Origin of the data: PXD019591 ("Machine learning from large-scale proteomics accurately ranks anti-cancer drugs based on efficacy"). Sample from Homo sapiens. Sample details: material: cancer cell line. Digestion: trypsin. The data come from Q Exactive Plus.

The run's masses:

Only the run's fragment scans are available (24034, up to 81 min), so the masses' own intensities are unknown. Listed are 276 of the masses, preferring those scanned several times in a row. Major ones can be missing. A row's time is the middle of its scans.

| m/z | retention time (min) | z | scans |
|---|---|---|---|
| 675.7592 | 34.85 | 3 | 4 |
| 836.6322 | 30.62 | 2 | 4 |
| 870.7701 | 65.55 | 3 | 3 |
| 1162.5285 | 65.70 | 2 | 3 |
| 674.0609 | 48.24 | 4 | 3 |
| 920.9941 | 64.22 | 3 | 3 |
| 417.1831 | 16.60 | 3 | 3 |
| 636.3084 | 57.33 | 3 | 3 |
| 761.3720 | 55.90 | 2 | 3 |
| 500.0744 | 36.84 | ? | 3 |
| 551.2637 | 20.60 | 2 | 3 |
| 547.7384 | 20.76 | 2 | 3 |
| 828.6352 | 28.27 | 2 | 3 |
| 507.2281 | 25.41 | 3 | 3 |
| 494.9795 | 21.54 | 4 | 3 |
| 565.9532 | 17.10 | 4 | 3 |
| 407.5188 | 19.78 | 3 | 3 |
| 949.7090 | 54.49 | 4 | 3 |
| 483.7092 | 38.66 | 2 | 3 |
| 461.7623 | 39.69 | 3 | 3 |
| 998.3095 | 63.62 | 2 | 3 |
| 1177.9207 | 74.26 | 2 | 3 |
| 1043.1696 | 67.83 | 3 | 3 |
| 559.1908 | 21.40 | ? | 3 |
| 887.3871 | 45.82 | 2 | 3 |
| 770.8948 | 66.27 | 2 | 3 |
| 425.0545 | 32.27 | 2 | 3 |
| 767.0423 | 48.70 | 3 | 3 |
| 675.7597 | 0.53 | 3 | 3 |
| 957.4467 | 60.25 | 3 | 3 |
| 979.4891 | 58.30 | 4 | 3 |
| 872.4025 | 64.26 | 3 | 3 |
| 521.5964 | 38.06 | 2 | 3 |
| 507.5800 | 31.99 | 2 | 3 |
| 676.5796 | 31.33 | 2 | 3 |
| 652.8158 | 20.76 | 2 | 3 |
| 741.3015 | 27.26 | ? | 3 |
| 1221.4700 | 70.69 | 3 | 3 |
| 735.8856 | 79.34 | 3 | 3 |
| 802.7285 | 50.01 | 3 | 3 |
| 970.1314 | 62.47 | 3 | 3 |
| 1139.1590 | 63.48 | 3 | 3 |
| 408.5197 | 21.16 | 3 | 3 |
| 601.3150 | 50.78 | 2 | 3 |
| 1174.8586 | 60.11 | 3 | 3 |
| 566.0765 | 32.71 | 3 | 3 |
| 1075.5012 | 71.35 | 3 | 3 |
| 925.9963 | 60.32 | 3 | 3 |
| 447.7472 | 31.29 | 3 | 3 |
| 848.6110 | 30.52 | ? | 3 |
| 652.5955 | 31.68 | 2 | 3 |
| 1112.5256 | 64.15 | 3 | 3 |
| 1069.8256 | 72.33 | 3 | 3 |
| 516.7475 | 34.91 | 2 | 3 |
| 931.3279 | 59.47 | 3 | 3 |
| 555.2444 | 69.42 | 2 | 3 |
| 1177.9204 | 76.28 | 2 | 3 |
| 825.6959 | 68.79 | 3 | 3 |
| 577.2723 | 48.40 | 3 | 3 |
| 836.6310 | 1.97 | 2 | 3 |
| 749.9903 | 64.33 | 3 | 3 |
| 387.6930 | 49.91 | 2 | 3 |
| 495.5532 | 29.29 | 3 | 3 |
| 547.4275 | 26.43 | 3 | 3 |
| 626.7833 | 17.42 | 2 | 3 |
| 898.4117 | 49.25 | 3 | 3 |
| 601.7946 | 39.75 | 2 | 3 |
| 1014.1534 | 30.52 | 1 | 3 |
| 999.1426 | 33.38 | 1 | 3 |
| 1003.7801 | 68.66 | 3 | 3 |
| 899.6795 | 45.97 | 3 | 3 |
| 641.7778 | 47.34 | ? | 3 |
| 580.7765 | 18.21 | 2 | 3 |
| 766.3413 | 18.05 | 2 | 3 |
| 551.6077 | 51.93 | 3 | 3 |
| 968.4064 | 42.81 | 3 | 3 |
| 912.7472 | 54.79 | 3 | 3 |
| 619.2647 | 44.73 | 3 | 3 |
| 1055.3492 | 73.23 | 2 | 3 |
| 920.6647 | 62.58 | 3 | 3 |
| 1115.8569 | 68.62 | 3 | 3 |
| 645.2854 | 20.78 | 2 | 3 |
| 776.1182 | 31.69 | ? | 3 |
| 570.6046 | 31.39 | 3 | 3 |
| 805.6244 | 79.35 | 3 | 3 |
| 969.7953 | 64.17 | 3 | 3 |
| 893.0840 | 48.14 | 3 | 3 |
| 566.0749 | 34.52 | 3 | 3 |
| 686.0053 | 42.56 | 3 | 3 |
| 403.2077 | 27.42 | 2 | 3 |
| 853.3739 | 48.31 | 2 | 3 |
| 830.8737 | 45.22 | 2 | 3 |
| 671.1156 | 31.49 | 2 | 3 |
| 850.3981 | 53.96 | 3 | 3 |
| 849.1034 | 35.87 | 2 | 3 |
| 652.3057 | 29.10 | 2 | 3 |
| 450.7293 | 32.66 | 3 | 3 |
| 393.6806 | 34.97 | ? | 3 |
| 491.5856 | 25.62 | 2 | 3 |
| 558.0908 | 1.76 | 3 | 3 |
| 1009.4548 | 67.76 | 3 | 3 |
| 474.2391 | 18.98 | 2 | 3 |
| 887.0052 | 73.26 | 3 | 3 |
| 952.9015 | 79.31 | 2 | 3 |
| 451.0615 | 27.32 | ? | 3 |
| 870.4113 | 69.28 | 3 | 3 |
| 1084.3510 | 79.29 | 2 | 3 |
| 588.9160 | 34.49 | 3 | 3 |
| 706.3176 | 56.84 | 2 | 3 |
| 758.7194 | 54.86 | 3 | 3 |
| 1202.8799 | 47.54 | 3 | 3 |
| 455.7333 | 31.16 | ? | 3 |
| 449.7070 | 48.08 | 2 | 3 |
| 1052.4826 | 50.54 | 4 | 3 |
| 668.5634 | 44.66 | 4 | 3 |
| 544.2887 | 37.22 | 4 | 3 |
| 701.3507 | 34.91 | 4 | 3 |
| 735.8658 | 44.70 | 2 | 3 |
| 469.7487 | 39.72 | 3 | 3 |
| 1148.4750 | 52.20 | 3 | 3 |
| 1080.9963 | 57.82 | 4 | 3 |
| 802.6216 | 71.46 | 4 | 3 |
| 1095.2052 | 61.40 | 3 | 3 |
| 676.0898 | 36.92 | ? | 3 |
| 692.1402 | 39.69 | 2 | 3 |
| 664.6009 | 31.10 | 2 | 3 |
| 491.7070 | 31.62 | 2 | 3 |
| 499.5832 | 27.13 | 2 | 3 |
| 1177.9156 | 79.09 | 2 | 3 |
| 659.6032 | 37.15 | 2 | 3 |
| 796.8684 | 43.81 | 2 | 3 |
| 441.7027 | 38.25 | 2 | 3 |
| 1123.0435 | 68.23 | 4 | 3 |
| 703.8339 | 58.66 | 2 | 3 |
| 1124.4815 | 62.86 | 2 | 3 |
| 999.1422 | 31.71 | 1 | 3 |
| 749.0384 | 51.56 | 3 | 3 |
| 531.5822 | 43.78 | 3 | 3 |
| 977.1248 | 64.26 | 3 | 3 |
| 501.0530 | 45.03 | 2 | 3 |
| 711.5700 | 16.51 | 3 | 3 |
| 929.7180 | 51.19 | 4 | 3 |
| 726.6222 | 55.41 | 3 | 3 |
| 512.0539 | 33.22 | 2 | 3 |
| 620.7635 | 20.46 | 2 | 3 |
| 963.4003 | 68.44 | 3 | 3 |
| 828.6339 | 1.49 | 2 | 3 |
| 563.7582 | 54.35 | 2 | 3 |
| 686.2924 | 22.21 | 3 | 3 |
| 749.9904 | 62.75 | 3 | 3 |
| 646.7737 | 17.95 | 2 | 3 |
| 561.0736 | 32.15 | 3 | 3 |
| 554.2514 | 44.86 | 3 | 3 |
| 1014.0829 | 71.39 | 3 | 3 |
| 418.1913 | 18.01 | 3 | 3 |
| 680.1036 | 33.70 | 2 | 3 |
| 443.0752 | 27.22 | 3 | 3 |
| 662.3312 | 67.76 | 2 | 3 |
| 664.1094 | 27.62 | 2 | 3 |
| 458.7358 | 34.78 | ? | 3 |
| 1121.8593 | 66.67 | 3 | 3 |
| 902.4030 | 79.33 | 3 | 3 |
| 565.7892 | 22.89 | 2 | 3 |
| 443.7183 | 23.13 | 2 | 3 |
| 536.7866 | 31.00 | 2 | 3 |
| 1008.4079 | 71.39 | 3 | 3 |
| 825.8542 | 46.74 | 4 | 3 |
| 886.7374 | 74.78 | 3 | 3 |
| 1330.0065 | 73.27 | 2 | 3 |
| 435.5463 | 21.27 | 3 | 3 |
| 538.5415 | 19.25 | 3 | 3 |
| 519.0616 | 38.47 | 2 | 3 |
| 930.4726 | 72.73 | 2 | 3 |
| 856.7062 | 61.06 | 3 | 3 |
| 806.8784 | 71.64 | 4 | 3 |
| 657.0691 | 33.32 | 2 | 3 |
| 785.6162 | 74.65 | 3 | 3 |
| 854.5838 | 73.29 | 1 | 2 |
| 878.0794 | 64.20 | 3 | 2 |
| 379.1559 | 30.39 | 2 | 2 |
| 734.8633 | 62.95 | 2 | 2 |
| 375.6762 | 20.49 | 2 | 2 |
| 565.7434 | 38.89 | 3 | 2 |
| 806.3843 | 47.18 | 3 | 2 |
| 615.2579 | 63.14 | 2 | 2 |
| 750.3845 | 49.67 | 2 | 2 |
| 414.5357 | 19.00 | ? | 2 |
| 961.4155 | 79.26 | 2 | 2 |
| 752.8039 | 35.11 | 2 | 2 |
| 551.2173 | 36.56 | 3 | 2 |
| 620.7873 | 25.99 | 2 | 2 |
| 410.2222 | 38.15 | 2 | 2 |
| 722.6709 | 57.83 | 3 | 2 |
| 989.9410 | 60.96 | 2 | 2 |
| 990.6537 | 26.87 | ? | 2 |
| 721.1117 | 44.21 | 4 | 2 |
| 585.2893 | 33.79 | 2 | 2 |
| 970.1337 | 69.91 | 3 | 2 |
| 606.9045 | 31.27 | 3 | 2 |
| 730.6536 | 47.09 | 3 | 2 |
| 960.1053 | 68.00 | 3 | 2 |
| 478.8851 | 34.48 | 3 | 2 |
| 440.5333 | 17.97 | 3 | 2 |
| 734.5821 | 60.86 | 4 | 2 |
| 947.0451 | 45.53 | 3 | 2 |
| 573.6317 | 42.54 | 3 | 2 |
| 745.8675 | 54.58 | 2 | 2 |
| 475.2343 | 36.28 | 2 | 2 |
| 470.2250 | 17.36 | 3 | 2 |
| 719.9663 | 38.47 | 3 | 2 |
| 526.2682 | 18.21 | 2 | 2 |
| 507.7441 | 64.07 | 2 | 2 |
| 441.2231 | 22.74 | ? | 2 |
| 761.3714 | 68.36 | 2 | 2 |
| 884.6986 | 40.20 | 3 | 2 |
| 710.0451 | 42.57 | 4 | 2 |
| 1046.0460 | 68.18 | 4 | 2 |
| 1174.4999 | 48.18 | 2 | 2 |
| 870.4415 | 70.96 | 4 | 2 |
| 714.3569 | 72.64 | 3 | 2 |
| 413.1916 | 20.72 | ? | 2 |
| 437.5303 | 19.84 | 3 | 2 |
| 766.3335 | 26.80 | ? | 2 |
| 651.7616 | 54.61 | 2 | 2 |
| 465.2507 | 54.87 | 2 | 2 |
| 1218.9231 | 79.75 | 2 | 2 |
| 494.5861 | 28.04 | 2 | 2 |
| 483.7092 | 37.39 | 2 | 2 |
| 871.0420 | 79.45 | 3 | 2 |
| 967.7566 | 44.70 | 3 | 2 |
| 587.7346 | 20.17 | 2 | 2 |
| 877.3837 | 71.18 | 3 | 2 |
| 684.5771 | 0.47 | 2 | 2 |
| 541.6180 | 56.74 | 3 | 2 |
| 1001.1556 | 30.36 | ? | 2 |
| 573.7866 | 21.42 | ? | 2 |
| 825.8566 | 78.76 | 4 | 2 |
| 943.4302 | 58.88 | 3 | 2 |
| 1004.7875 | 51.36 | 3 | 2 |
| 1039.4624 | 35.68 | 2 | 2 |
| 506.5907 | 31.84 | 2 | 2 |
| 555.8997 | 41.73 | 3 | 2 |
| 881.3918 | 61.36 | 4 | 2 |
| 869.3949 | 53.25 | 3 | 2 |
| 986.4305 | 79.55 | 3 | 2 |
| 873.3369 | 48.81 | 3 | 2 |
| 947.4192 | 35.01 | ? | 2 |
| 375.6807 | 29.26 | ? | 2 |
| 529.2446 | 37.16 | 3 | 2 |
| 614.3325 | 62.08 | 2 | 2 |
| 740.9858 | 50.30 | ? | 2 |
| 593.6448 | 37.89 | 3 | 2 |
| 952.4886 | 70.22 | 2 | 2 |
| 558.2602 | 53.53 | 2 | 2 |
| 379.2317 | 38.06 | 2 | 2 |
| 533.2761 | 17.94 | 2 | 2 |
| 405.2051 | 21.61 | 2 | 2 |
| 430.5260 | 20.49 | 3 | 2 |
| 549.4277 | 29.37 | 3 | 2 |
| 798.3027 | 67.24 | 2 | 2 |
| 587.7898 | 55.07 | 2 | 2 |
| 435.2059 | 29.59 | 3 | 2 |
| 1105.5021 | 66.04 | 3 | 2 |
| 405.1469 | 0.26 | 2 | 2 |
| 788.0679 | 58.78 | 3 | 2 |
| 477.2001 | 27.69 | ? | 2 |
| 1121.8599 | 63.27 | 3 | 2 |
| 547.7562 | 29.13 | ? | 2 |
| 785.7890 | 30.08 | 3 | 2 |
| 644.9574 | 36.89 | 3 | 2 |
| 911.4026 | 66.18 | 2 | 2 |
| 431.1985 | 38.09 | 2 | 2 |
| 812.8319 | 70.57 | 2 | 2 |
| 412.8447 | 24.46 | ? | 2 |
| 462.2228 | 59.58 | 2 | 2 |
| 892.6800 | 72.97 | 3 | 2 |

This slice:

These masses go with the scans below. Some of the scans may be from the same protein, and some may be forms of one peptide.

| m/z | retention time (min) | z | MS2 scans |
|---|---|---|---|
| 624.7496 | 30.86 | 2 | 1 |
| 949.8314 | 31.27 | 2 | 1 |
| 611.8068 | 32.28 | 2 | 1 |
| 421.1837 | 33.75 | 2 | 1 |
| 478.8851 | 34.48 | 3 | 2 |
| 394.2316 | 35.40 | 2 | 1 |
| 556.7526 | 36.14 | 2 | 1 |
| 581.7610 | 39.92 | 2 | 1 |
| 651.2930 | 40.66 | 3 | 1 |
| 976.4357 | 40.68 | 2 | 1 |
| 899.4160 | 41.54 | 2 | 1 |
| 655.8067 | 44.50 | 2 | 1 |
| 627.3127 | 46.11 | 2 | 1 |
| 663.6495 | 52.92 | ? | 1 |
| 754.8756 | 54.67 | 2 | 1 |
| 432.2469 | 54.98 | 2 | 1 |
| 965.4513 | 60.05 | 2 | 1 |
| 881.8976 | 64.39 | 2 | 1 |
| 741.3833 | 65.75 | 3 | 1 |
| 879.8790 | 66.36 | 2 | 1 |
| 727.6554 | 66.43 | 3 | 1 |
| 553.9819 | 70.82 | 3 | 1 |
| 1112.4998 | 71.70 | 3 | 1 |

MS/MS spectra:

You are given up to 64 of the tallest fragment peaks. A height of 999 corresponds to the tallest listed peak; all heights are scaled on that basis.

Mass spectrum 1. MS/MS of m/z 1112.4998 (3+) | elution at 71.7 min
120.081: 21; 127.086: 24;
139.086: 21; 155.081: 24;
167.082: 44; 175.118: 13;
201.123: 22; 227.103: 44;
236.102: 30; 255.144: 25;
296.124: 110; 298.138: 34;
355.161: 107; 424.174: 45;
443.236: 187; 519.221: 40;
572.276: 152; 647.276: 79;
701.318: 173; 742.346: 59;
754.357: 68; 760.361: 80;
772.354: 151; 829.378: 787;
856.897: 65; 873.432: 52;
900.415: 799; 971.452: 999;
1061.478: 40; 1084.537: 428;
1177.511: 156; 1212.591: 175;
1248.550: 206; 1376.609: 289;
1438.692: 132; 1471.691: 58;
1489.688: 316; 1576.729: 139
Assignment: DSLGDFIEHYAQLGPSS[+79.9663]PEQLAAGAEEGGGPR
Certainty: favoured
Also possible: DSLGDFIEHYAQLGPS[+79.9663]SPEQLAAGAEEGGGPR, outside chance
From: Transcriptional regulator protein Pur-beta (PURB, Q96QR8)
Ions assigned (best match): 971.452 [y11]; 900.415 [y10]; 829.378 [y9]; 1084.537 [y12]; 1489.688 [b13]; 1376.609 [b12]; 1248.550 [b11]; 443.236 [y5]; 1212.591 [y13]; 701.318 [y7]; 1177.511 [b10]; 572.276 [y6]; 772.354 [y8]; 1438.692 [y15]; 355.161 [b4-H2O]; 856.897 [b16-H2O++]; 1471.691 [b13-H2O]; 227.103 [internal PE]; 298.138 [b3-H2O]; 255.144 [y2-NH3]; 127.086 [internal GP-CO]; 155.081 [internal GP]; 201.123 [internal SL]; 120.081 [imm. F]; 175.118 [y1]

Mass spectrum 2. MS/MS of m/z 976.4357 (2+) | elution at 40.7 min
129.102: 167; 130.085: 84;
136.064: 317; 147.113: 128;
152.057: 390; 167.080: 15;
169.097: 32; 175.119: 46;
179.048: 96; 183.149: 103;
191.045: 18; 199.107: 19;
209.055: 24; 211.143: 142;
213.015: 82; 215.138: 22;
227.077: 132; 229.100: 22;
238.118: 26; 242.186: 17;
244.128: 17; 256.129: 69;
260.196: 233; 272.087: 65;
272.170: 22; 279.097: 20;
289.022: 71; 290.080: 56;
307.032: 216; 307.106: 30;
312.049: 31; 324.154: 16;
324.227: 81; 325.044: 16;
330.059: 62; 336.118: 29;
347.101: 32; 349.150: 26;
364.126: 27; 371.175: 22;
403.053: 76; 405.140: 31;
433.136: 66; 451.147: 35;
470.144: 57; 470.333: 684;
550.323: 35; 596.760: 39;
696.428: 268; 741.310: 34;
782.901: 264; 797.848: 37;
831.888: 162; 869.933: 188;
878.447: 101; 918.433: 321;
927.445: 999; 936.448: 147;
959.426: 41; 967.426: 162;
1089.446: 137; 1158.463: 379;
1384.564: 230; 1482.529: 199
Assignment: DSSPASGTDRDS[+79.9663]PEPLLK
Certainty: probable
From: Homeobox protein HMX3 (HMX3, A6NHT5)
Ions assigned: 927.445 [precursor-H3PO4++]; 470.333 [y4]; 1158.463 [b12-H3PO4]; 696.428 [y6]; 782.901 [y15-H3PO4++]; 260.196 [y2]; 1384.564 [b14-H3PO4]; 1482.529 [b14]; 869.933 [y17-H3PO4++]; 129.102 [y1-H2O]; 967.426 [precursor-H2O++]; 831.888 [y15++]; 211.143 [internal PL]; 1089.446 [b11]; 147.113 [y1]; 183.149 [internal PL-CO]; 130.085 [y1-NH3]; 324.227 [internal PLL]; 256.129 [internal SPA]; 272.087 [b3-H2O]; 797.848 [b16-H3PO4++]; 550.323 [internal PEPLL]; 741.310 [b15-H3PO4++]; 169.097 [internal PA]; 238.118 [internal SPA-H2O]; 242.186 [y2-H2O]; 324.154 [internal PEP]

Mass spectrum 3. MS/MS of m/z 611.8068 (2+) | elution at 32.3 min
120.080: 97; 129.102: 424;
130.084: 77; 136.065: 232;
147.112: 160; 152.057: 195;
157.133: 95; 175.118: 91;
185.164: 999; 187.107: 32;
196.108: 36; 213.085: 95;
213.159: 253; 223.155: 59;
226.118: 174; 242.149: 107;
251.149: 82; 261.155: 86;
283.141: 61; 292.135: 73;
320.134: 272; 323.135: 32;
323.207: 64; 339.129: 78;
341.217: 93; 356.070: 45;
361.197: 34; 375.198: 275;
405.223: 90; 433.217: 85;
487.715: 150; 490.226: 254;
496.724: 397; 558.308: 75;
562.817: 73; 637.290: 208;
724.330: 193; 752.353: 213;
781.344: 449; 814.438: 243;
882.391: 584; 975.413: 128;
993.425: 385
Assignment: VIQTGSFDNNK
Certainty: secure
From: Sorting nexin-20 (SNX20, Q7Z614)
Ions assigned: 185.164 [a2]; 882.391 [y8]; 781.344 [y7]; 129.102 [y1-H2O]; 496.724 [y9-H2O++]; 993.425 [y9-NH3]; 375.198 [y3]; 490.226 [y4]; 213.159 [b2]; 637.290 [y5]; 724.330 [y6]; 147.112 [y1]; 242.149 [internal IQ]; 120.080 [imm. F]; 341.217 [b3]; 261.155 [y2]; 323.207 [b3-H2O]

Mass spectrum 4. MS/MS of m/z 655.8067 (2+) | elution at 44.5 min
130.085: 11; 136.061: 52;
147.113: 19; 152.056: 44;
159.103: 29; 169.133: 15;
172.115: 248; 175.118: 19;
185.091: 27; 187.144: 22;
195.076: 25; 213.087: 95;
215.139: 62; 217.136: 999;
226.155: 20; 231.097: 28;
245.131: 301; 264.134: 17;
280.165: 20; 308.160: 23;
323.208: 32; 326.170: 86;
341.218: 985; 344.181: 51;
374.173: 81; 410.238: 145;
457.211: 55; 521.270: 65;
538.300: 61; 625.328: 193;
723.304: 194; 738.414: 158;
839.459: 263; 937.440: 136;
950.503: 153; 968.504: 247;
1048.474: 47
Assignment: MLETLSQS[+79.9663]PPK
Certainty: secure
From: Poly(rC)-binding protein 2 (PCBP2, Q15366)
Ions assigned: 217.136 [a2]; 341.218 [y3]; 245.131 [b2]; 839.459 [y8-H3PO4]; 968.504 [y9-H3PO4]; 723.304 [y6]; 625.328 [y6-H3PO4]; 738.414 [y7-H3PO4]; 410.238 [y4-H3PO4]; 937.440 [y8]; 213.087 [internal ET-H2O]; 326.170 [internal LET-H2O]; 374.173 [b3]; 215.139 [internal TL]; 538.300 [y5-H3PO4]; 457.211 [b4-H2O]; 344.181 [internal LET]; 1048.474 [y9-H2O]; 323.208 [y3-H2O]; 231.097 [internal ET]; 187.144 [internal TL-CO]; 226.155 [y2-H2O]; 147.113 [y1]; 130.085 [y1-NH3]

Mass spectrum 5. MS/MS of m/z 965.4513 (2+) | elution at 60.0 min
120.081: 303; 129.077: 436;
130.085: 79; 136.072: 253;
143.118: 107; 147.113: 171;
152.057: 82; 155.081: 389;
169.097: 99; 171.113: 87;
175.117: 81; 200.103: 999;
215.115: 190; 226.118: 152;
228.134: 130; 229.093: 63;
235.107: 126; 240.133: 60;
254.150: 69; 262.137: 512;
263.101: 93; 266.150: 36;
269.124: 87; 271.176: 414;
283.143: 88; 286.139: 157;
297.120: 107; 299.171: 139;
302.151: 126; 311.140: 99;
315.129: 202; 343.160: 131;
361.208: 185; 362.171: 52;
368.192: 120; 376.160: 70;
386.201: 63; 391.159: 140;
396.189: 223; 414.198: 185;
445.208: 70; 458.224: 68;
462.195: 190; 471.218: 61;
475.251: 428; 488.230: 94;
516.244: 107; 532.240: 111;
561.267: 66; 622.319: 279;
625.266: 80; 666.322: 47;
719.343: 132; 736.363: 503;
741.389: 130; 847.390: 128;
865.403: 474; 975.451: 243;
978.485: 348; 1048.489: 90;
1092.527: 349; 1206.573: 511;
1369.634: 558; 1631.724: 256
Assignment: AGAVDFYNNLENFNVDK
Certainty: secure
From: Glycogen [starch] synthase, muscle (GYS1, P13807)
Ions assigned: 200.103 [b3]; 1369.634 [y11]; 262.137 [y2]; 1206.573 [y10]; 736.363 [y6]; 865.403 [y7]; 475.251 [y4]; 271.176 [a4]; 1092.527 [y9]; 978.485 [y8]; 120.081 [imm. F]; 622.319 [y5]; 1631.724 [y13]; 396.189 [b5-H2O]; 361.208 [y3]; 414.198 [b5]; 147.113 [y1]; 286.139 [internal AVD]; 391.159 [internal ENF]; 299.171 [b4]; 343.160 [internal GAVD]; 228.134 [internal NL]; 847.390 [y7-H2O]; 235.107 [internal DF-CO]; 143.118 [internal AV-CO]; 311.140 [internal FY]; 263.101 [internal DF]; 283.143 [internal FY-CO]; 171.113 [internal AV]; 130.085 [y1-NH3]; 376.160 [internal NFN]; 458.224 [y4-NH3]; 561.267 [b6]; 386.201 [a5]; 229.093 [internal NN]; 471.218 [internal NNLE]; 362.171 [internal VDF]

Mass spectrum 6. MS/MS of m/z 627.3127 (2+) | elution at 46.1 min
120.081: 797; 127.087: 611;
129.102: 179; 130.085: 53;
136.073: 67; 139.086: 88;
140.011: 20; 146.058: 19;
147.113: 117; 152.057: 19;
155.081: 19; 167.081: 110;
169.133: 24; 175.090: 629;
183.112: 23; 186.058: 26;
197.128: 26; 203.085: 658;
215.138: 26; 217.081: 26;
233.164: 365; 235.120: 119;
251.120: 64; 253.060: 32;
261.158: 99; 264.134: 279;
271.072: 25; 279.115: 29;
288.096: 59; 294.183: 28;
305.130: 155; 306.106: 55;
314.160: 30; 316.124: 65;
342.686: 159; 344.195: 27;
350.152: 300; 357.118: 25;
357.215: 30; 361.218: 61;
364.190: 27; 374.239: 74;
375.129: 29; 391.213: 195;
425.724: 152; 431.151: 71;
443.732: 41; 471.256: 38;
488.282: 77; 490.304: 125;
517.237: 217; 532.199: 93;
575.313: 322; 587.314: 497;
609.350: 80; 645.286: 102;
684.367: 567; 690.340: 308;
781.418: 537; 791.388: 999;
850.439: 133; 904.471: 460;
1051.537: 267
Assignment: AMFLTDSNNIK
Certainty: secure
From: Lysine--tRNA ligase (KARS1, Q15046)
Ions assigned: 791.388 [y7]; 120.081 [imm. F]; 203.085 [b2]; 175.090 [a2]; 904.471 [y8]; 233.164 [internal FL-CO]; 575.313 [y5]; 690.340 [y6]; 350.152 [b3]; 1051.537 [y9]; 129.102 [y1-H2O]; 147.113 [y1]; 261.158 [internal FL]; 488.282 [y4]; 374.239 [y3]; 431.151 [internal DSNN]; 316.124 [internal SNN]; 251.120 [internal MF-CO]; 130.085 [y1-NH3]; 443.732 [y8-H2O++]; 471.256 [y4-NH3]; 357.215 [y3-NH3]; 279.115 [internal MF]; 197.128 [internal LT-H2O]; 215.138 [internal LT]; 217.081 [internal TD]

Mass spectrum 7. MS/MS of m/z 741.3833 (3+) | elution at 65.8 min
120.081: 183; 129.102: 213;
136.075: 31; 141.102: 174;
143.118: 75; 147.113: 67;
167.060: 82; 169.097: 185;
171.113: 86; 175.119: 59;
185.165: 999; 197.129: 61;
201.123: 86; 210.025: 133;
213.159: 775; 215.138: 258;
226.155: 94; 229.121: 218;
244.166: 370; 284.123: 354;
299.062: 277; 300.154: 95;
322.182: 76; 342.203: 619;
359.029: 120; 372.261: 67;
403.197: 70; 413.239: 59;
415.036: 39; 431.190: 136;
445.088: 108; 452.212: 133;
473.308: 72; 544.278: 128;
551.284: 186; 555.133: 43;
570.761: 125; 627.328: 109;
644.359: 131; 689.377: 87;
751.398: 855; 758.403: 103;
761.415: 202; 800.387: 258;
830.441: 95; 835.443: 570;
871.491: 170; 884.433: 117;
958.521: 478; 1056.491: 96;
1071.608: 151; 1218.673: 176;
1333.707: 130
Assignment: IVELPAPADFLSLS[+79.9663]SETKPK
Certainty: probable
Also possible: IVELPAPADFLSLSS[+79.9663]ETKPK, outside chance
From: Enhancer of mRNA-decapping protein 4 (EDC4, Q6P2E9)
Ions assigned (best match): 185.165 [a2]; 751.398 [y14-H3PO4++]; 213.159 [b2]; 342.203 [b3]; 835.443 [y16-H3PO4++]; 958.521 [y9-H3PO4]; 244.166 [y2]; 284.123 [internal PAD]; 800.387 [y14++]; 229.121 [internal VE]; 129.102 [y1-H2O]; 169.097 [internal PA]; 120.081 [imm. F]; 1218.673 [y11-H3PO4]; 141.102 [internal PA-CO]; 871.491 [y8-H3PO4]; 1071.608 [y10-H3PO4]; 431.190 [internal PADF]; 452.212 [internal PAPAD]; 1333.707 [y12-H3PO4]; 544.278 [internal PADFL]; 884.433 [y16++]; 758.403 [y7-H3PO4]; 1056.491 [y9]; 226.155 [y2-H2O]; 689.377 [y6]; 201.123 [internal LS]; 473.308 [y4]; 372.261 [y3]; 147.113 [y1]

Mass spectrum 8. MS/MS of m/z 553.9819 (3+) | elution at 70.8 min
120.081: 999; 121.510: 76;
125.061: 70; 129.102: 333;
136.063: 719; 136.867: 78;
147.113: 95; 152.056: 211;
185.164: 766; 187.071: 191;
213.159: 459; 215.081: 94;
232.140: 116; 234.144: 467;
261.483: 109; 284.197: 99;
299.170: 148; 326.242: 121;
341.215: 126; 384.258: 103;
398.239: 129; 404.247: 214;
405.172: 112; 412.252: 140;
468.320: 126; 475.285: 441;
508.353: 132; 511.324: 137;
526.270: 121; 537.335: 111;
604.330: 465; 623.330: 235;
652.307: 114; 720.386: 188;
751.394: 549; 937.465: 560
Assignment: VLIVAAGVGEFEAGISK
Certainty: secure
From: Elongation factor 1-alpha 1 (EEF1A1, P68104) (or a close relative)
Ions assigned: 120.081 [imm. F]; 185.164 [a2]; 937.465 [y9]; 751.394 [y7]; 234.144 [y2]; 604.330 [y6]; 213.159 [b2]; 475.285 [y5]; 129.102 [y1-H2O]; 404.247 [y4]; 187.071 [internal GE]; 299.170 [internal VAAG]; 326.242 [b3]; 284.197 [internal IVA]; 147.113 [y1]

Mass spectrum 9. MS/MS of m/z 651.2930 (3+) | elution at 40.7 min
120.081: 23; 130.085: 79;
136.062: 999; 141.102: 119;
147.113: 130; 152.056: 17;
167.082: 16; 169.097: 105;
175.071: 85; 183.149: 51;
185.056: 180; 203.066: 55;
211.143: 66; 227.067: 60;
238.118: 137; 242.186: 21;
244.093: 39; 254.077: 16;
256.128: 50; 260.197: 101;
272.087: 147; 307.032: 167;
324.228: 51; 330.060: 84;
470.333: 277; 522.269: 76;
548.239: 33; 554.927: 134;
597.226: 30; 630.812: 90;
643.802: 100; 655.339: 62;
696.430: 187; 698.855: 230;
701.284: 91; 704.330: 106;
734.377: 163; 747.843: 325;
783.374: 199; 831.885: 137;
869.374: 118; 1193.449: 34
Same neutral mass as scan 2, in a different charge state and at about the same time. The peaks in common include scan 2's y1, y2, y4, y6 and y15++.
Assignment: DSSPASGTDRDS[+79.9663]PEPLLK
Certainty: probable
Also possible: DSSPASGT[+79.9663]DRDSPEPLLK, outside chance
From: Homeobox protein HMX3 (HMX3, A6NHT5)
Ions assigned (best match): 747.843 [y13++]; 470.333 [y4]; 698.855 [y13-H3PO4++]; 696.430 [y6]; 185.056 [b2-H2O]; 734.377 [y14-H3PO4++]; 272.087 [b3-H2O]; 238.118 [internal SPA-H2O]; 831.885 [y15++]; 554.927 [y15+++]; 147.113 [y1]; 141.102 [internal PA-CO]; 704.330 [y12++]; 169.097 [internal PA]; 260.197 [y2]; 175.071 [a2]; 130.085 [y1-NH3]; 211.143 [internal PL]; 655.339 [y12-H3PO4++]; 203.066 [b2]; 183.149 [internal PL-CO]; 324.228 [internal PLL]; 256.128 [internal SPA]; 242.186 [y2-H2O]

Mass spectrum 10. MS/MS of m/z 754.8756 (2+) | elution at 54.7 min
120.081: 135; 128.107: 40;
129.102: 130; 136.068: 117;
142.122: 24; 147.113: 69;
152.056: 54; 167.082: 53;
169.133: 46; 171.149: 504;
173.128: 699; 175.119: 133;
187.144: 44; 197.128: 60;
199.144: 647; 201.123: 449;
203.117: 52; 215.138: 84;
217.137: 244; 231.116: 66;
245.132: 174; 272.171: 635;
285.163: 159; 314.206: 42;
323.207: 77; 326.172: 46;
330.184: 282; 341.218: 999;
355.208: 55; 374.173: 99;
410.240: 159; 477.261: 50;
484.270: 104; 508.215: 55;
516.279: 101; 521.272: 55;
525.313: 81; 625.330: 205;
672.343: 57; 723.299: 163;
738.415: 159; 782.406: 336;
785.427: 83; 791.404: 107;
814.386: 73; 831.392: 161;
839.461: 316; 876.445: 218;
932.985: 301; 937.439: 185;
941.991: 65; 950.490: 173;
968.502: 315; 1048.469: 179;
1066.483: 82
Compared with scan 4, the neutral mass is about 198.14 Da heavier. Recurring here: scan 4's y1, y3 and y8.
Assignment: VVMLETLSQS[+79.9663]PPK
Certainty: secure
From: Poly(rC)-binding protein 2 (PCBP2, Q15366)
Ions assigned: 341.218 [y3]; 173.128 [internal LS-CO]; 199.144 [b2]; 171.149 [a2]; 201.123 [internal LS]; 839.461 [y8-H3PO4]; 968.502 [y9-H3PO4]; 330.184 [b3]; 217.137 [internal ML-CO]; 625.330 [y6-H3PO4]; 937.439 [y8]; 1048.469 [y9-H2O]; 245.132 [internal ML]; 410.240 [y4-H3PO4]; 738.415 [y7-H3PO4]; 129.102 [y1-H2O]; 374.173 [internal MLE]; 215.138 [internal TL]; 1066.483 [y9]; 323.207 [y3-H2O]; 147.113 [y1]; 231.116 [internal VM]; 197.128 [internal TL-H2O]; 508.215 [y4]; 187.144 [internal TL-CO]

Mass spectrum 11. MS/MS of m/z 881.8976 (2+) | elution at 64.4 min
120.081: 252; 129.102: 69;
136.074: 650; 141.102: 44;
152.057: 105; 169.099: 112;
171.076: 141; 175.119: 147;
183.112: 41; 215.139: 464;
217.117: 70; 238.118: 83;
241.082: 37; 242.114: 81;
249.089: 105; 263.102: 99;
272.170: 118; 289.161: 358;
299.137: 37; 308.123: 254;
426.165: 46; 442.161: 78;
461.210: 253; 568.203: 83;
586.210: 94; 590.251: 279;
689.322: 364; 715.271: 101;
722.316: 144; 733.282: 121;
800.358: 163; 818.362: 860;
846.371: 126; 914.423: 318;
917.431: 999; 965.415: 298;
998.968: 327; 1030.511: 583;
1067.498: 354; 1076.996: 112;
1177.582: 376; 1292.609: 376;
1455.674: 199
Assignment: SGYYDFLVEVEGDNR
Certainty: secure
From: Dolichyl-diphosphooligosaccharide--protein glycosyltransferase subunit 2 (RPN2, P04844)
Ions assigned: 917.431 [y8]; 818.362 [y7]; 136.074 [imm. Y]; 1030.511 [y9]; 1177.582 [y10]; 1292.609 [y11]; 689.322 [y6]; 289.161 [y2]; 590.251 [y5]; 308.123 [b3]; 461.210 [y4]; 120.081 [imm. F]; 1455.674 [y12]; 800.358 [y7-H2O]; 175.119 [y1]; 846.371 [b7]; 733.282 [b6]; 715.271 [b6-H2O]; 263.102 [internal DF]; 586.210 [b5]; 568.203 [b5-H2O]; 442.161 [internal YYD]; 426.165 [internal YDF]

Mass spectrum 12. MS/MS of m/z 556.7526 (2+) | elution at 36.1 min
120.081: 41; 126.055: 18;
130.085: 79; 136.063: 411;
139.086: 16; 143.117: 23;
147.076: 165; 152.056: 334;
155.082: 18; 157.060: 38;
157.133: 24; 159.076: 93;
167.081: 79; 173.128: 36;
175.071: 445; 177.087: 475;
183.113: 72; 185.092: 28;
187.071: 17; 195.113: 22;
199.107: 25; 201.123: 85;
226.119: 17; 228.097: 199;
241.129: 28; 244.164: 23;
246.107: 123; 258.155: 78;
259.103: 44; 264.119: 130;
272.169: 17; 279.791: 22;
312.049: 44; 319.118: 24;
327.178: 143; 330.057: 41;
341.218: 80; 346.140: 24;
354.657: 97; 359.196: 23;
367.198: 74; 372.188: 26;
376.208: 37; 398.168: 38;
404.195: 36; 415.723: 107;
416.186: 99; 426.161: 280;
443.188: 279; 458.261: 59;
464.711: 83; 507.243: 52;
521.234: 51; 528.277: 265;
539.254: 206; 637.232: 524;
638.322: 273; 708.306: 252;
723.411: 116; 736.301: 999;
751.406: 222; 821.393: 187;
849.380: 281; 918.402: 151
Assignment: TRS[+79.9663]PDVISSA
Certainty: secure
From: Enhancer of mRNA-decapping protein 4 (EDC4, Q6P2E9)
Ions assigned: 736.301 [b6]; 637.232 [b5]; 177.087 [y2]; 175.071 [internal SS]; 849.380 [b7]; 638.322 [b6-H3PO4]; 708.306 [a6]; 751.406 [b7-H3PO4]; 539.254 [b5-H3PO4]; 821.393 [a7]; 147.076 [internal SS-CO]; 918.402 [b8-H2O]; 327.178 [b3-H3PO4]; 264.119 [y3]; 246.107 [y3-H2O]; 416.186 [b7-H2O++]; 159.076 [y2-H2O]; 201.123 [internal IS]; 258.155 [b2]; 183.113 [internal IS-H2O]; 458.261 [y5-H2O]; 157.060 [internal SS-H2O]; 376.208 [b7-H3PO4++]; 173.128 [internal IS-CO]; 241.129 [b2-NH3]; 319.118 [b5++]; 359.196 [y4-H2O]

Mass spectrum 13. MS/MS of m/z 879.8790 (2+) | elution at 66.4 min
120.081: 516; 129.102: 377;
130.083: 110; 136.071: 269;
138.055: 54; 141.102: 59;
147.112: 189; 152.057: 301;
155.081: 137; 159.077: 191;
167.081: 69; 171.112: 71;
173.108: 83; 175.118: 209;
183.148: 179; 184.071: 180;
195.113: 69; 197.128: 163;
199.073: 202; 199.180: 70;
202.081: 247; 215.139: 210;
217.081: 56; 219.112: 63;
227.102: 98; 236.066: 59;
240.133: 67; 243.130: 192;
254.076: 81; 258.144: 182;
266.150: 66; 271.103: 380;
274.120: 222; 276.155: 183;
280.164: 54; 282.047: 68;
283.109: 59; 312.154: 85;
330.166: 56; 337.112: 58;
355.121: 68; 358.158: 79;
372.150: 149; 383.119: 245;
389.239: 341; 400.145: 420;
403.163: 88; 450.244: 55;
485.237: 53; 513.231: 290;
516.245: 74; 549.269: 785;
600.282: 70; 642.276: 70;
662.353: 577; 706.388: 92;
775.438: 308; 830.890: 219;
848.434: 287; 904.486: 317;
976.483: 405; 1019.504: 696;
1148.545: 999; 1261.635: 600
Assignment: S[+79.9663]NSELEDEILC[+57.0215]LEK
Certainty: favoured
Also possible: SNS[+79.9663]ELEDEILC[+57.0215]LEK, outside chance
From: Melanoma inhibitory activity protein 2 (MIA2, Q96PC5) (or a close relative)
Ions assigned (best match): 1148.545 [y9]; 549.269 [y4]; 1019.504 [y8]; 1261.635 [y10]; 662.353 [y5]; 400.145 [b4-H3PO4]; 271.103 [b3-H3PO4]; 129.102 [y1-H2O]; 389.239 [y3]; 904.486 [y7]; 775.438 [y6]; 513.231 [b5-H3PO4]; 202.081 [internal NS]; 274.120 [internal LC[+57.0215]]; 830.890 [precursor-H3PO4++]; 147.112 [y1]; 276.155 [y2]; 258.144 [y2-H2O]; 184.071 [b2-H3PO4]; 403.163 [internal C[+57.0215]LE]; 312.154 [internal SEL-H2O]; 358.158 [internal LED]; 516.245 [internal EILC[+57.0215]]; 642.276 [b6-H3PO4]; 282.047 [b2]; 330.166 [internal SEL]; 217.081 [internal SE]

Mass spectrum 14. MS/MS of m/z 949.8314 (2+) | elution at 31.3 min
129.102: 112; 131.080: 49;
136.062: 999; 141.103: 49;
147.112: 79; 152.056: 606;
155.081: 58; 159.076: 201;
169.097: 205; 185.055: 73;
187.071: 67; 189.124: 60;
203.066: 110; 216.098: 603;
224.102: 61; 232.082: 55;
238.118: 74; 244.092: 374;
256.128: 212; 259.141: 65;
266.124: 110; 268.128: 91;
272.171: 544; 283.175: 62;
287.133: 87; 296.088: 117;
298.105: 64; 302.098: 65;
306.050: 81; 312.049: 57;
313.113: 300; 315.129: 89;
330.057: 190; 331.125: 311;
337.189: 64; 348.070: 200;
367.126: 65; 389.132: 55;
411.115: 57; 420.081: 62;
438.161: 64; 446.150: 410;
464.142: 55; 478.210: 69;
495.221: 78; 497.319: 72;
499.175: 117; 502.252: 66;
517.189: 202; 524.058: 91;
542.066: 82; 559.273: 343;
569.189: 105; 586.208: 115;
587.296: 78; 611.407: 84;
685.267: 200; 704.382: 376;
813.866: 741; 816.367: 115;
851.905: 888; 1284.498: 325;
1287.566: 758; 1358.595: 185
Assignment: DSQDASAEQS[+79.9663]DHDDEVA
Certainty: favoured
Also possible: DSQDAS[+79.9663]AEQSDHDDEVA, outside chance
From: Enhancer of mRNA-decapping protein 4 (EDC4, Q6P2E9)
Ions assigned (best match): 446.150 [b4]; 1284.498 [y12-H3PO4]; 331.125 [b3]; 313.113 [b3-H2O]; 517.189 [b5]; 499.175 [b5-H2O]; 586.208 [b6-H2O]; 203.066 [b2]; 185.055 [b2-H2O]; 189.124 [y2]

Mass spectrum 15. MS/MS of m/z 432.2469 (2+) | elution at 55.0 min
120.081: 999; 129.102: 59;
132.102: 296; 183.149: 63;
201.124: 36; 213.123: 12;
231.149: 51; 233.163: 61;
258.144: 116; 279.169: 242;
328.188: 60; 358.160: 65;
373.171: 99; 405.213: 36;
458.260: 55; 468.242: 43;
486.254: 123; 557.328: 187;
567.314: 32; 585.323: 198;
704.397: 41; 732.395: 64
Assignment: KEDLVFI
Certainty: secure
From: Cofilin-1 (CFL1, P23528) (or a close relative)
Ions assigned: 120.081 [imm. F]; 132.102 [y1]; 279.169 [y2]; 585.323 [b5]; 557.328 [a5]; 486.254 [b4]; 258.144 [b2]; 373.171 [b3]; 358.160 [internal EDL]; 732.395 [b6]; 328.188 [internal DLV]; 458.260 [a4]; 468.242 [b4-H2O]; 704.397 [a6]; 567.314 [b5-H2O]

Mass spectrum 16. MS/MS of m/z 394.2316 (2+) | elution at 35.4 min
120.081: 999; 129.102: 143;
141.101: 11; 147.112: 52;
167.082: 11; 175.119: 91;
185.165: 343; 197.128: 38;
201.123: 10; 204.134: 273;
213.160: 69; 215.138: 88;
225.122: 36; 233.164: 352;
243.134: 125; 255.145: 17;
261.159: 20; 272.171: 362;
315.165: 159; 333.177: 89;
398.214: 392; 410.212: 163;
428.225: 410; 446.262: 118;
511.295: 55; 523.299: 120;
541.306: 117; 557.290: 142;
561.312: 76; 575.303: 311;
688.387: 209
Assignment: VLELEGK
Certainty: secure
From: Adenylyl cyclase-associated protein 1 (CAP1, Q01518) (or a close relative)
Ions assigned: 185.165 [a2]; 575.303 [y5]; 204.134 [y2]; 688.387 [y6]; 315.165 [y3-H2O]; 129.102 [y1-H2O]; 557.290 [y5-H2O]; 446.262 [y4]; 333.177 [y3]; 213.160 [b2]; 147.112 [y1]

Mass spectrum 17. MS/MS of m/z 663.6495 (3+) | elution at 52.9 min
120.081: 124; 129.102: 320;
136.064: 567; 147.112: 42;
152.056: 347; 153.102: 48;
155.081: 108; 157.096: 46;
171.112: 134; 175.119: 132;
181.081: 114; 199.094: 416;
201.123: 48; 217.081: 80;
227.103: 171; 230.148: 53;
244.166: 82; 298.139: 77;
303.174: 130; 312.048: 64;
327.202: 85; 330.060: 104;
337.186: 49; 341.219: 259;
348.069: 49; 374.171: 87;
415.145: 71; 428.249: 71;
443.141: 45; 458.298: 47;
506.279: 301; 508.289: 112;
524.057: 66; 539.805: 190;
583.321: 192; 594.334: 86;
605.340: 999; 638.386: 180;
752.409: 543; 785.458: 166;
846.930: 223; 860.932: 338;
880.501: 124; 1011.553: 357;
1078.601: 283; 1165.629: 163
Assignment: TPS[+79.9663]SEEISPTKFPGLYR
Certainty: uncertain
Also possible: TPSS[+79.9663]EEISPTKFPGLYR, uncertain; T[+79.9663]PSSEEISPTKFPGLYR, outside chance
From: RalA-binding protein 1 (RALBP1, Q15311)
Ions assigned (best match): 605.340 [y5]; 752.409 [y6]; 1078.601 [y9]; 846.930 [y15-H3PO4++]; 583.321 [y10++]; 539.805 [y9++]; 1165.629 [y10]; 171.112 [a2]; 175.119 [y1]; 303.174 [y5++]; 880.501 [y7]; 120.081 [imm. F]; 508.289 [y4]; 155.081 [internal PG]; 327.202 [internal PTK]; 217.081 [internal SE]; 230.148 [internal TK]; 201.123 [internal IS]

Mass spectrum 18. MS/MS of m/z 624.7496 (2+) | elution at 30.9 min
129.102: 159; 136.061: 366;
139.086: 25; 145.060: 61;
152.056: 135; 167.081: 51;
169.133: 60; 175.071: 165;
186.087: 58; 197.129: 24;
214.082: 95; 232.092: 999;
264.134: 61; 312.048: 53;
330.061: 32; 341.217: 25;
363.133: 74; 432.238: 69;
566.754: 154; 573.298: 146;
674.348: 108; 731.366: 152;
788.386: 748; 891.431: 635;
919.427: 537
Assignment: RLSSETGGMGS[+79.9663]S
Certainty: favoured
Also possible: RLSSETGGMGSS[+79.9663], outside chance
From: Poly(rC)-binding protein 2 (PCBP2, Q15366)
Ions assigned (best match): 232.092 [y3-H3PO4]; 788.386 [b8]; 891.431 [a9]; 919.427 [b9]; 175.071 [y2-H3PO4]; 731.366 [b7]; 573.298 [b5]; 674.348 [b6]; 363.133 [y4-H3PO4]

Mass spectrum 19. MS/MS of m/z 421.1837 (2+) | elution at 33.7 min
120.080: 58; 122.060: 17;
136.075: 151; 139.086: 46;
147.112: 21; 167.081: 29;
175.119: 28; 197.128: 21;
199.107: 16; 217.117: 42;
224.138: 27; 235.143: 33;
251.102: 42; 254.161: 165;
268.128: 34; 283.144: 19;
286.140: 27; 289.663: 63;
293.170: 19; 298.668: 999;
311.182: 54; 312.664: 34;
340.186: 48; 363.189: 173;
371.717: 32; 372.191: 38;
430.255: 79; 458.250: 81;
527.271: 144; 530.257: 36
Assignment: RPGFS[+79.9663]PT
Certainty: secure
From: General transcription factor 3C polypeptide 2 (GTF3C2, Q8WUA4) (or a close relative)
Ions assigned: 254.161 [b2]; 527.271 [b5-H3PO4]; 458.250 [b4]; 430.255 [a4]; 120.080 [imm. F]; 311.182 [b3]; 217.117 [y2]; 372.191 [precursor-H3PO4++]; 312.664 [b6-H3PO4++]; 286.140 [y3-H3PO4]; 293.170 [b3-H2O]; 199.107 [y2-H2O]

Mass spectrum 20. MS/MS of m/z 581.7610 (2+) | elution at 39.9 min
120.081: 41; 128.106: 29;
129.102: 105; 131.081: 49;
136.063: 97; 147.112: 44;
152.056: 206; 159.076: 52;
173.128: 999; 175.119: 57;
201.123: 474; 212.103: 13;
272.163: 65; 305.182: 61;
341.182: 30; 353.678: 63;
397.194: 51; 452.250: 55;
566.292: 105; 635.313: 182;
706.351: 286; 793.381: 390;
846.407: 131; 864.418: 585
Assignment: SLASAS[+79.9663]GGFGTK
Certainty: secure
From: Enhancer of mRNA-decapping protein 4 (EDC4, Q6P2E9)
Ions assigned: 173.128 [a2]; 864.418 [y10-H3PO4]; 201.123 [b2]; 793.381 [y9-H3PO4]; 706.351 [y8-H3PO4]; 635.313 [y7-H3PO4]; 129.102 [y1-H2O]; 566.292 [y6]; 272.163 [b3]; 353.678 [y8-H3PO4++]; 305.182 [y3]; 452.250 [y4]; 159.076 [internal AS]; 397.194 [y9-H3PO4++]; 131.081 [internal AS-CO]; 147.112 [y1]; 120.081 [imm. F]; 341.182 [b4-H2O]

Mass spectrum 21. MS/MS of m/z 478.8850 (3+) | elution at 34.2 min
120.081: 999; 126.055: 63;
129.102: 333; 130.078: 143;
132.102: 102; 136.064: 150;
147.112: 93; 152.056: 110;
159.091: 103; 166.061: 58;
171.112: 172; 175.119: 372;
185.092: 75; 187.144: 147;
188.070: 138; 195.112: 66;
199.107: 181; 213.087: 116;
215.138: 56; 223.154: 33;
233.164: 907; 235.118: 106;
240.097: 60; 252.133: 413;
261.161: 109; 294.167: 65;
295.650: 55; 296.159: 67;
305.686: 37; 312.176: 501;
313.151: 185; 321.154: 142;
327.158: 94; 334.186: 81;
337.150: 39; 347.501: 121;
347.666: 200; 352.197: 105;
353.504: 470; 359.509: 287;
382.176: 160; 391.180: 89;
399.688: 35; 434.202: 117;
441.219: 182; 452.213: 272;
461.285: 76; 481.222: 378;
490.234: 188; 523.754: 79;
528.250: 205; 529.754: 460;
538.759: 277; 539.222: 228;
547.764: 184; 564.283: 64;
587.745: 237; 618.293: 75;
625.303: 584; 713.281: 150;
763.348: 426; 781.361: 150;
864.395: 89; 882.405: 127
Assignment: FLPPTSS[+79.9663]PSEHR
Certainty: probable
From: RalA-binding protein 1 (RALBP1, Q15311)
Ions assigned: 120.081 [imm. F]; 233.164 [a2]; 625.303 [y5]; 312.176 [y2]; 175.119 [y1]; 538.759 [y10-H3PO4++]; 587.745 [y10++]; 539.222 [y9++]; 528.250 [y4]; 347.666 [y6-H3PO4++]; 490.234 [y9-H3PO4++]; 313.151 [y5++]; 441.219 [y3]; 199.107 [internal PT]; 171.112 [internal PT-CO]; 781.361 [y7-H3PO4]; 882.405 [y8-H3PO4]; 261.161 [b2]; 391.180 [y7-H3PO4++]; 185.092 [internal PS]; 296.159 [internal PPT]; 195.112 [internal PP]; 294.167 [y2-H2O]

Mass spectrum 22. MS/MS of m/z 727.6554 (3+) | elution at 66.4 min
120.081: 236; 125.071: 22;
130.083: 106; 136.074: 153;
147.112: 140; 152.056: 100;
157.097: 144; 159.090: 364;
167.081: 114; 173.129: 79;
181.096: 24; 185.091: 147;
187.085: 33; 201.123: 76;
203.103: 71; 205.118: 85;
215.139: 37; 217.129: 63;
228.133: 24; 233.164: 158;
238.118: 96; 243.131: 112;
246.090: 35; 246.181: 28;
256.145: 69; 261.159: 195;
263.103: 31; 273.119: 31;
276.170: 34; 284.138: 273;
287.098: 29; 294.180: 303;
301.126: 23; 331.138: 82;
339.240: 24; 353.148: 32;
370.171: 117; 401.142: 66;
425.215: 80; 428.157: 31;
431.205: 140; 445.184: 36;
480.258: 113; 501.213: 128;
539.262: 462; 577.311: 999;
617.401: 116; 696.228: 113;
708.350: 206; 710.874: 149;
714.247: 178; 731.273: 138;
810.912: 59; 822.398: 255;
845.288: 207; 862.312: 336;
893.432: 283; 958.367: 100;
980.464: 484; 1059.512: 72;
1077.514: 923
Assignment: SGWNGDNMLEPSANMPWFK
Certainty: secure
From: Elongation factor 1-alpha 1 (EEF1A1, P68104) (or a close relative)
Ions assigned: 577.311 [y4]; 1077.514 [y9]; 980.464 [y8]; 539.262 [y9++]; 159.090 [imm. W]; 862.312 [b8]; 294.180 [y2]; 893.432 [y7]; 284.138 [internal PW]; 822.398 [y6]; 120.081 [imm. F]; 845.288 [b8-NH3]; 708.350 [y5]; 714.247 [b7-NH3]; 185.091 [internal PS]; 157.097 [internal PS-CO]; 147.112 [y1]; 431.205 [internal PWF]; 731.273 [b7]; 501.213 [internal PSANM]; 370.171 [internal PSAN]; 167.081 [internal PS-H2O]; 480.258 [y3]; 243.131 [internal LE]; 958.367 [b9-NH3]; 331.138 [b3]; 1059.512 [y9-H2O]; 256.145 [internal PW-CO]; 401.142 [internal NGDN]; 215.139 [internal LE-CO]; 445.184 [b4]; 246.090 [internal NM]; 276.170 [y2-H2O]; 428.157 [b4-NH3]; 273.119 [internal SAN]; 287.098 [internal NGD]; 301.126 [internal WN]

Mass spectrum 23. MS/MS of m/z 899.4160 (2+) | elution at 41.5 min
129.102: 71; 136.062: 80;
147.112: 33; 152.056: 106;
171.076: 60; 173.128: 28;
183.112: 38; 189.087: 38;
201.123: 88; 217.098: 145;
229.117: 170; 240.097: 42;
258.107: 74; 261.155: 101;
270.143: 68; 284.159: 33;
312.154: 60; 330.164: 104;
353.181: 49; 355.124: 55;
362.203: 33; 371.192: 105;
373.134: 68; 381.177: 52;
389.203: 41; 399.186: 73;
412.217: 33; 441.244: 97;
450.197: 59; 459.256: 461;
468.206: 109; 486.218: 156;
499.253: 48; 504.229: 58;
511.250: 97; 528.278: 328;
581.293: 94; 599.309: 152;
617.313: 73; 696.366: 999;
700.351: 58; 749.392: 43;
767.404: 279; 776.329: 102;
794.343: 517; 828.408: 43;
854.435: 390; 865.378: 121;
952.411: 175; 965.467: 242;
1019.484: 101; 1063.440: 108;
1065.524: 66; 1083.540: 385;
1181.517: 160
Assignment: LDTSSLTQSAPAS[+79.9663]PTNK
Certainty: secure
From: Regulatory-associated protein of mTOR (RPTOR, Q8N122)
Ions assigned: 696.366 [y7-H3PO4]; 794.343 [y7]; 459.256 [y4]; 854.435 [y9-H3PO4]; 528.278 [y5-H3PO4]; 767.404 [y8-H3PO4]; 952.411 [y9]; 229.117 [b2]; 1181.517 [y11]; 486.218 [b5-H2O]; 865.378 [y8]; 1063.440 [y10-NH3]; 330.164 [b3]; 776.329 [y7-H2O]; 261.155 [y2]; 441.244 [y4-H2O]; 201.123 [a2]; 399.186 [b4-H2O]; 617.313 [b6]; 129.102 [y1-H2O]; 171.076 [internal TS-H2O]; 312.154 [b3-H2O]; 700.351 [b7-H2O]; 504.229 [b5]; 828.408 [b8-H2O]; 389.203 [internal TSSL]; 189.087 [internal TS]; 362.203 [y3]; 147.112 [y1]

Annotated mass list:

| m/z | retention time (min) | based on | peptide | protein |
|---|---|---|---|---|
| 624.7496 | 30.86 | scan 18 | RLSSETGGMGS[+79.9663]S (site uncertain) | PCBP2 |
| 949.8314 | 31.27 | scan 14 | DSQDASAEQS[+79.9663]DHDDEVA (site uncertain) | EDC4 |
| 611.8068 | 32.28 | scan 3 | VIQTGSFDNNK | SNX20 |
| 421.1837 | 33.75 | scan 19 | RPGFS[+79.9663]PT | GTF3C2 (or a close relative) |
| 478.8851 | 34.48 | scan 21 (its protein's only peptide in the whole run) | FLPPTSS[+79.9663]PSEHR | RALBP1 (rests on one peptide) |
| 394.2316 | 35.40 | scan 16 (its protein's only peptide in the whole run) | VLELEGK | CAP1 (or a close relative) (rests on one peptide) |
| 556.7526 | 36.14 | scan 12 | TRS[+79.9663]PDVISSA | EDC4 |
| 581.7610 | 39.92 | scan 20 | SLASAS[+79.9663]GGFGTK | EDC4 |
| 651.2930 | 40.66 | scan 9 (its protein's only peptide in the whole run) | DSSPASGTDRDS[+79.9663]PEPLLK (site uncertain) | HMX3 (rests on one peptide) |
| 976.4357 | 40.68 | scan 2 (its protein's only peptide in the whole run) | DSSPASGTDRDS[+79.9663]PEPLLK | HMX3 (rests on one peptide) |
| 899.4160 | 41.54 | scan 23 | LDTSSLTQSAPAS[+79.9663]PTNK | RPTOR |
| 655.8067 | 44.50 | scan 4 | MLETLSQS[+79.9663]PPK | PCBP2 |
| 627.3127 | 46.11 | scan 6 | AMFLTDSNNIK | KARS1 |
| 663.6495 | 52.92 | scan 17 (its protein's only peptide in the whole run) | TPS[+79.9663]SEEISPTKFPGLYR (site uncertain) | RALBP1 (rests on one peptide) |
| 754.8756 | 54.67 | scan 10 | VVMLETLSQS[+79.9663]PPK | PCBP2 |
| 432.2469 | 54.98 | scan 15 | KEDLVFI | CFL1 (or a close relative) |
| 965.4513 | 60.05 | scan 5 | AGAVDFYNNLENFNVDK | GYS1 |
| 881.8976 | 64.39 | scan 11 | SGYYDFLVEVEGDNR | RPN2 |
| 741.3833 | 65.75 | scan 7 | IVELPAPADFLSLS[+79.9663]SETKPK (site uncertain) | EDC4 |
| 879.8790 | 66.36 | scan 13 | S[+79.9663]NSELEDEILC[+57.0215]LEK (site uncertain) | MIA2 (or a close relative) |
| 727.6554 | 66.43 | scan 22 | SGWNGDNMLEPSANMPWFK | EEF1A1 (or a close relative) |
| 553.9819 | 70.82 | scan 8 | VLIVAAGVGEFEAGISK | EEF1A1 (or a close relative) |
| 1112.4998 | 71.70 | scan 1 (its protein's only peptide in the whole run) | DSLGDFIEHYAQLGPSS[+79.9663]PEQLAAGAEEGGGPR (site uncertain) | PURB (rests on one peptide) |

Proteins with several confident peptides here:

- Scans 4, 10 and 18: 3 peptides of Poly(rC)-binding protein 2 (PCBP2, Q15366). These scans cover residues 164-176 and 354-365 of its 365 residues.
- Scans 7, 12, 14 and 20: 4 peptides of Enhancer of mRNA-decapping protein 4 (EDC4, Q6P2E9). These scans cover residues 572-591, 727-736 and 870-898 of its 1401 residues.
- Scans 8 and 22: 2 peptides of Elongation factor 1-alpha 1 (EEF1A1, P68104). These scans cover residues 113-129 and 194-212 of its 462 residues. Each could also come from a close relative.
- Scans 17 and 21: 2 peptides of RalA-binding protein 1 (RALBP1, Q15311). These scans cover residues 5-16 and 27-43 of its 655 residues.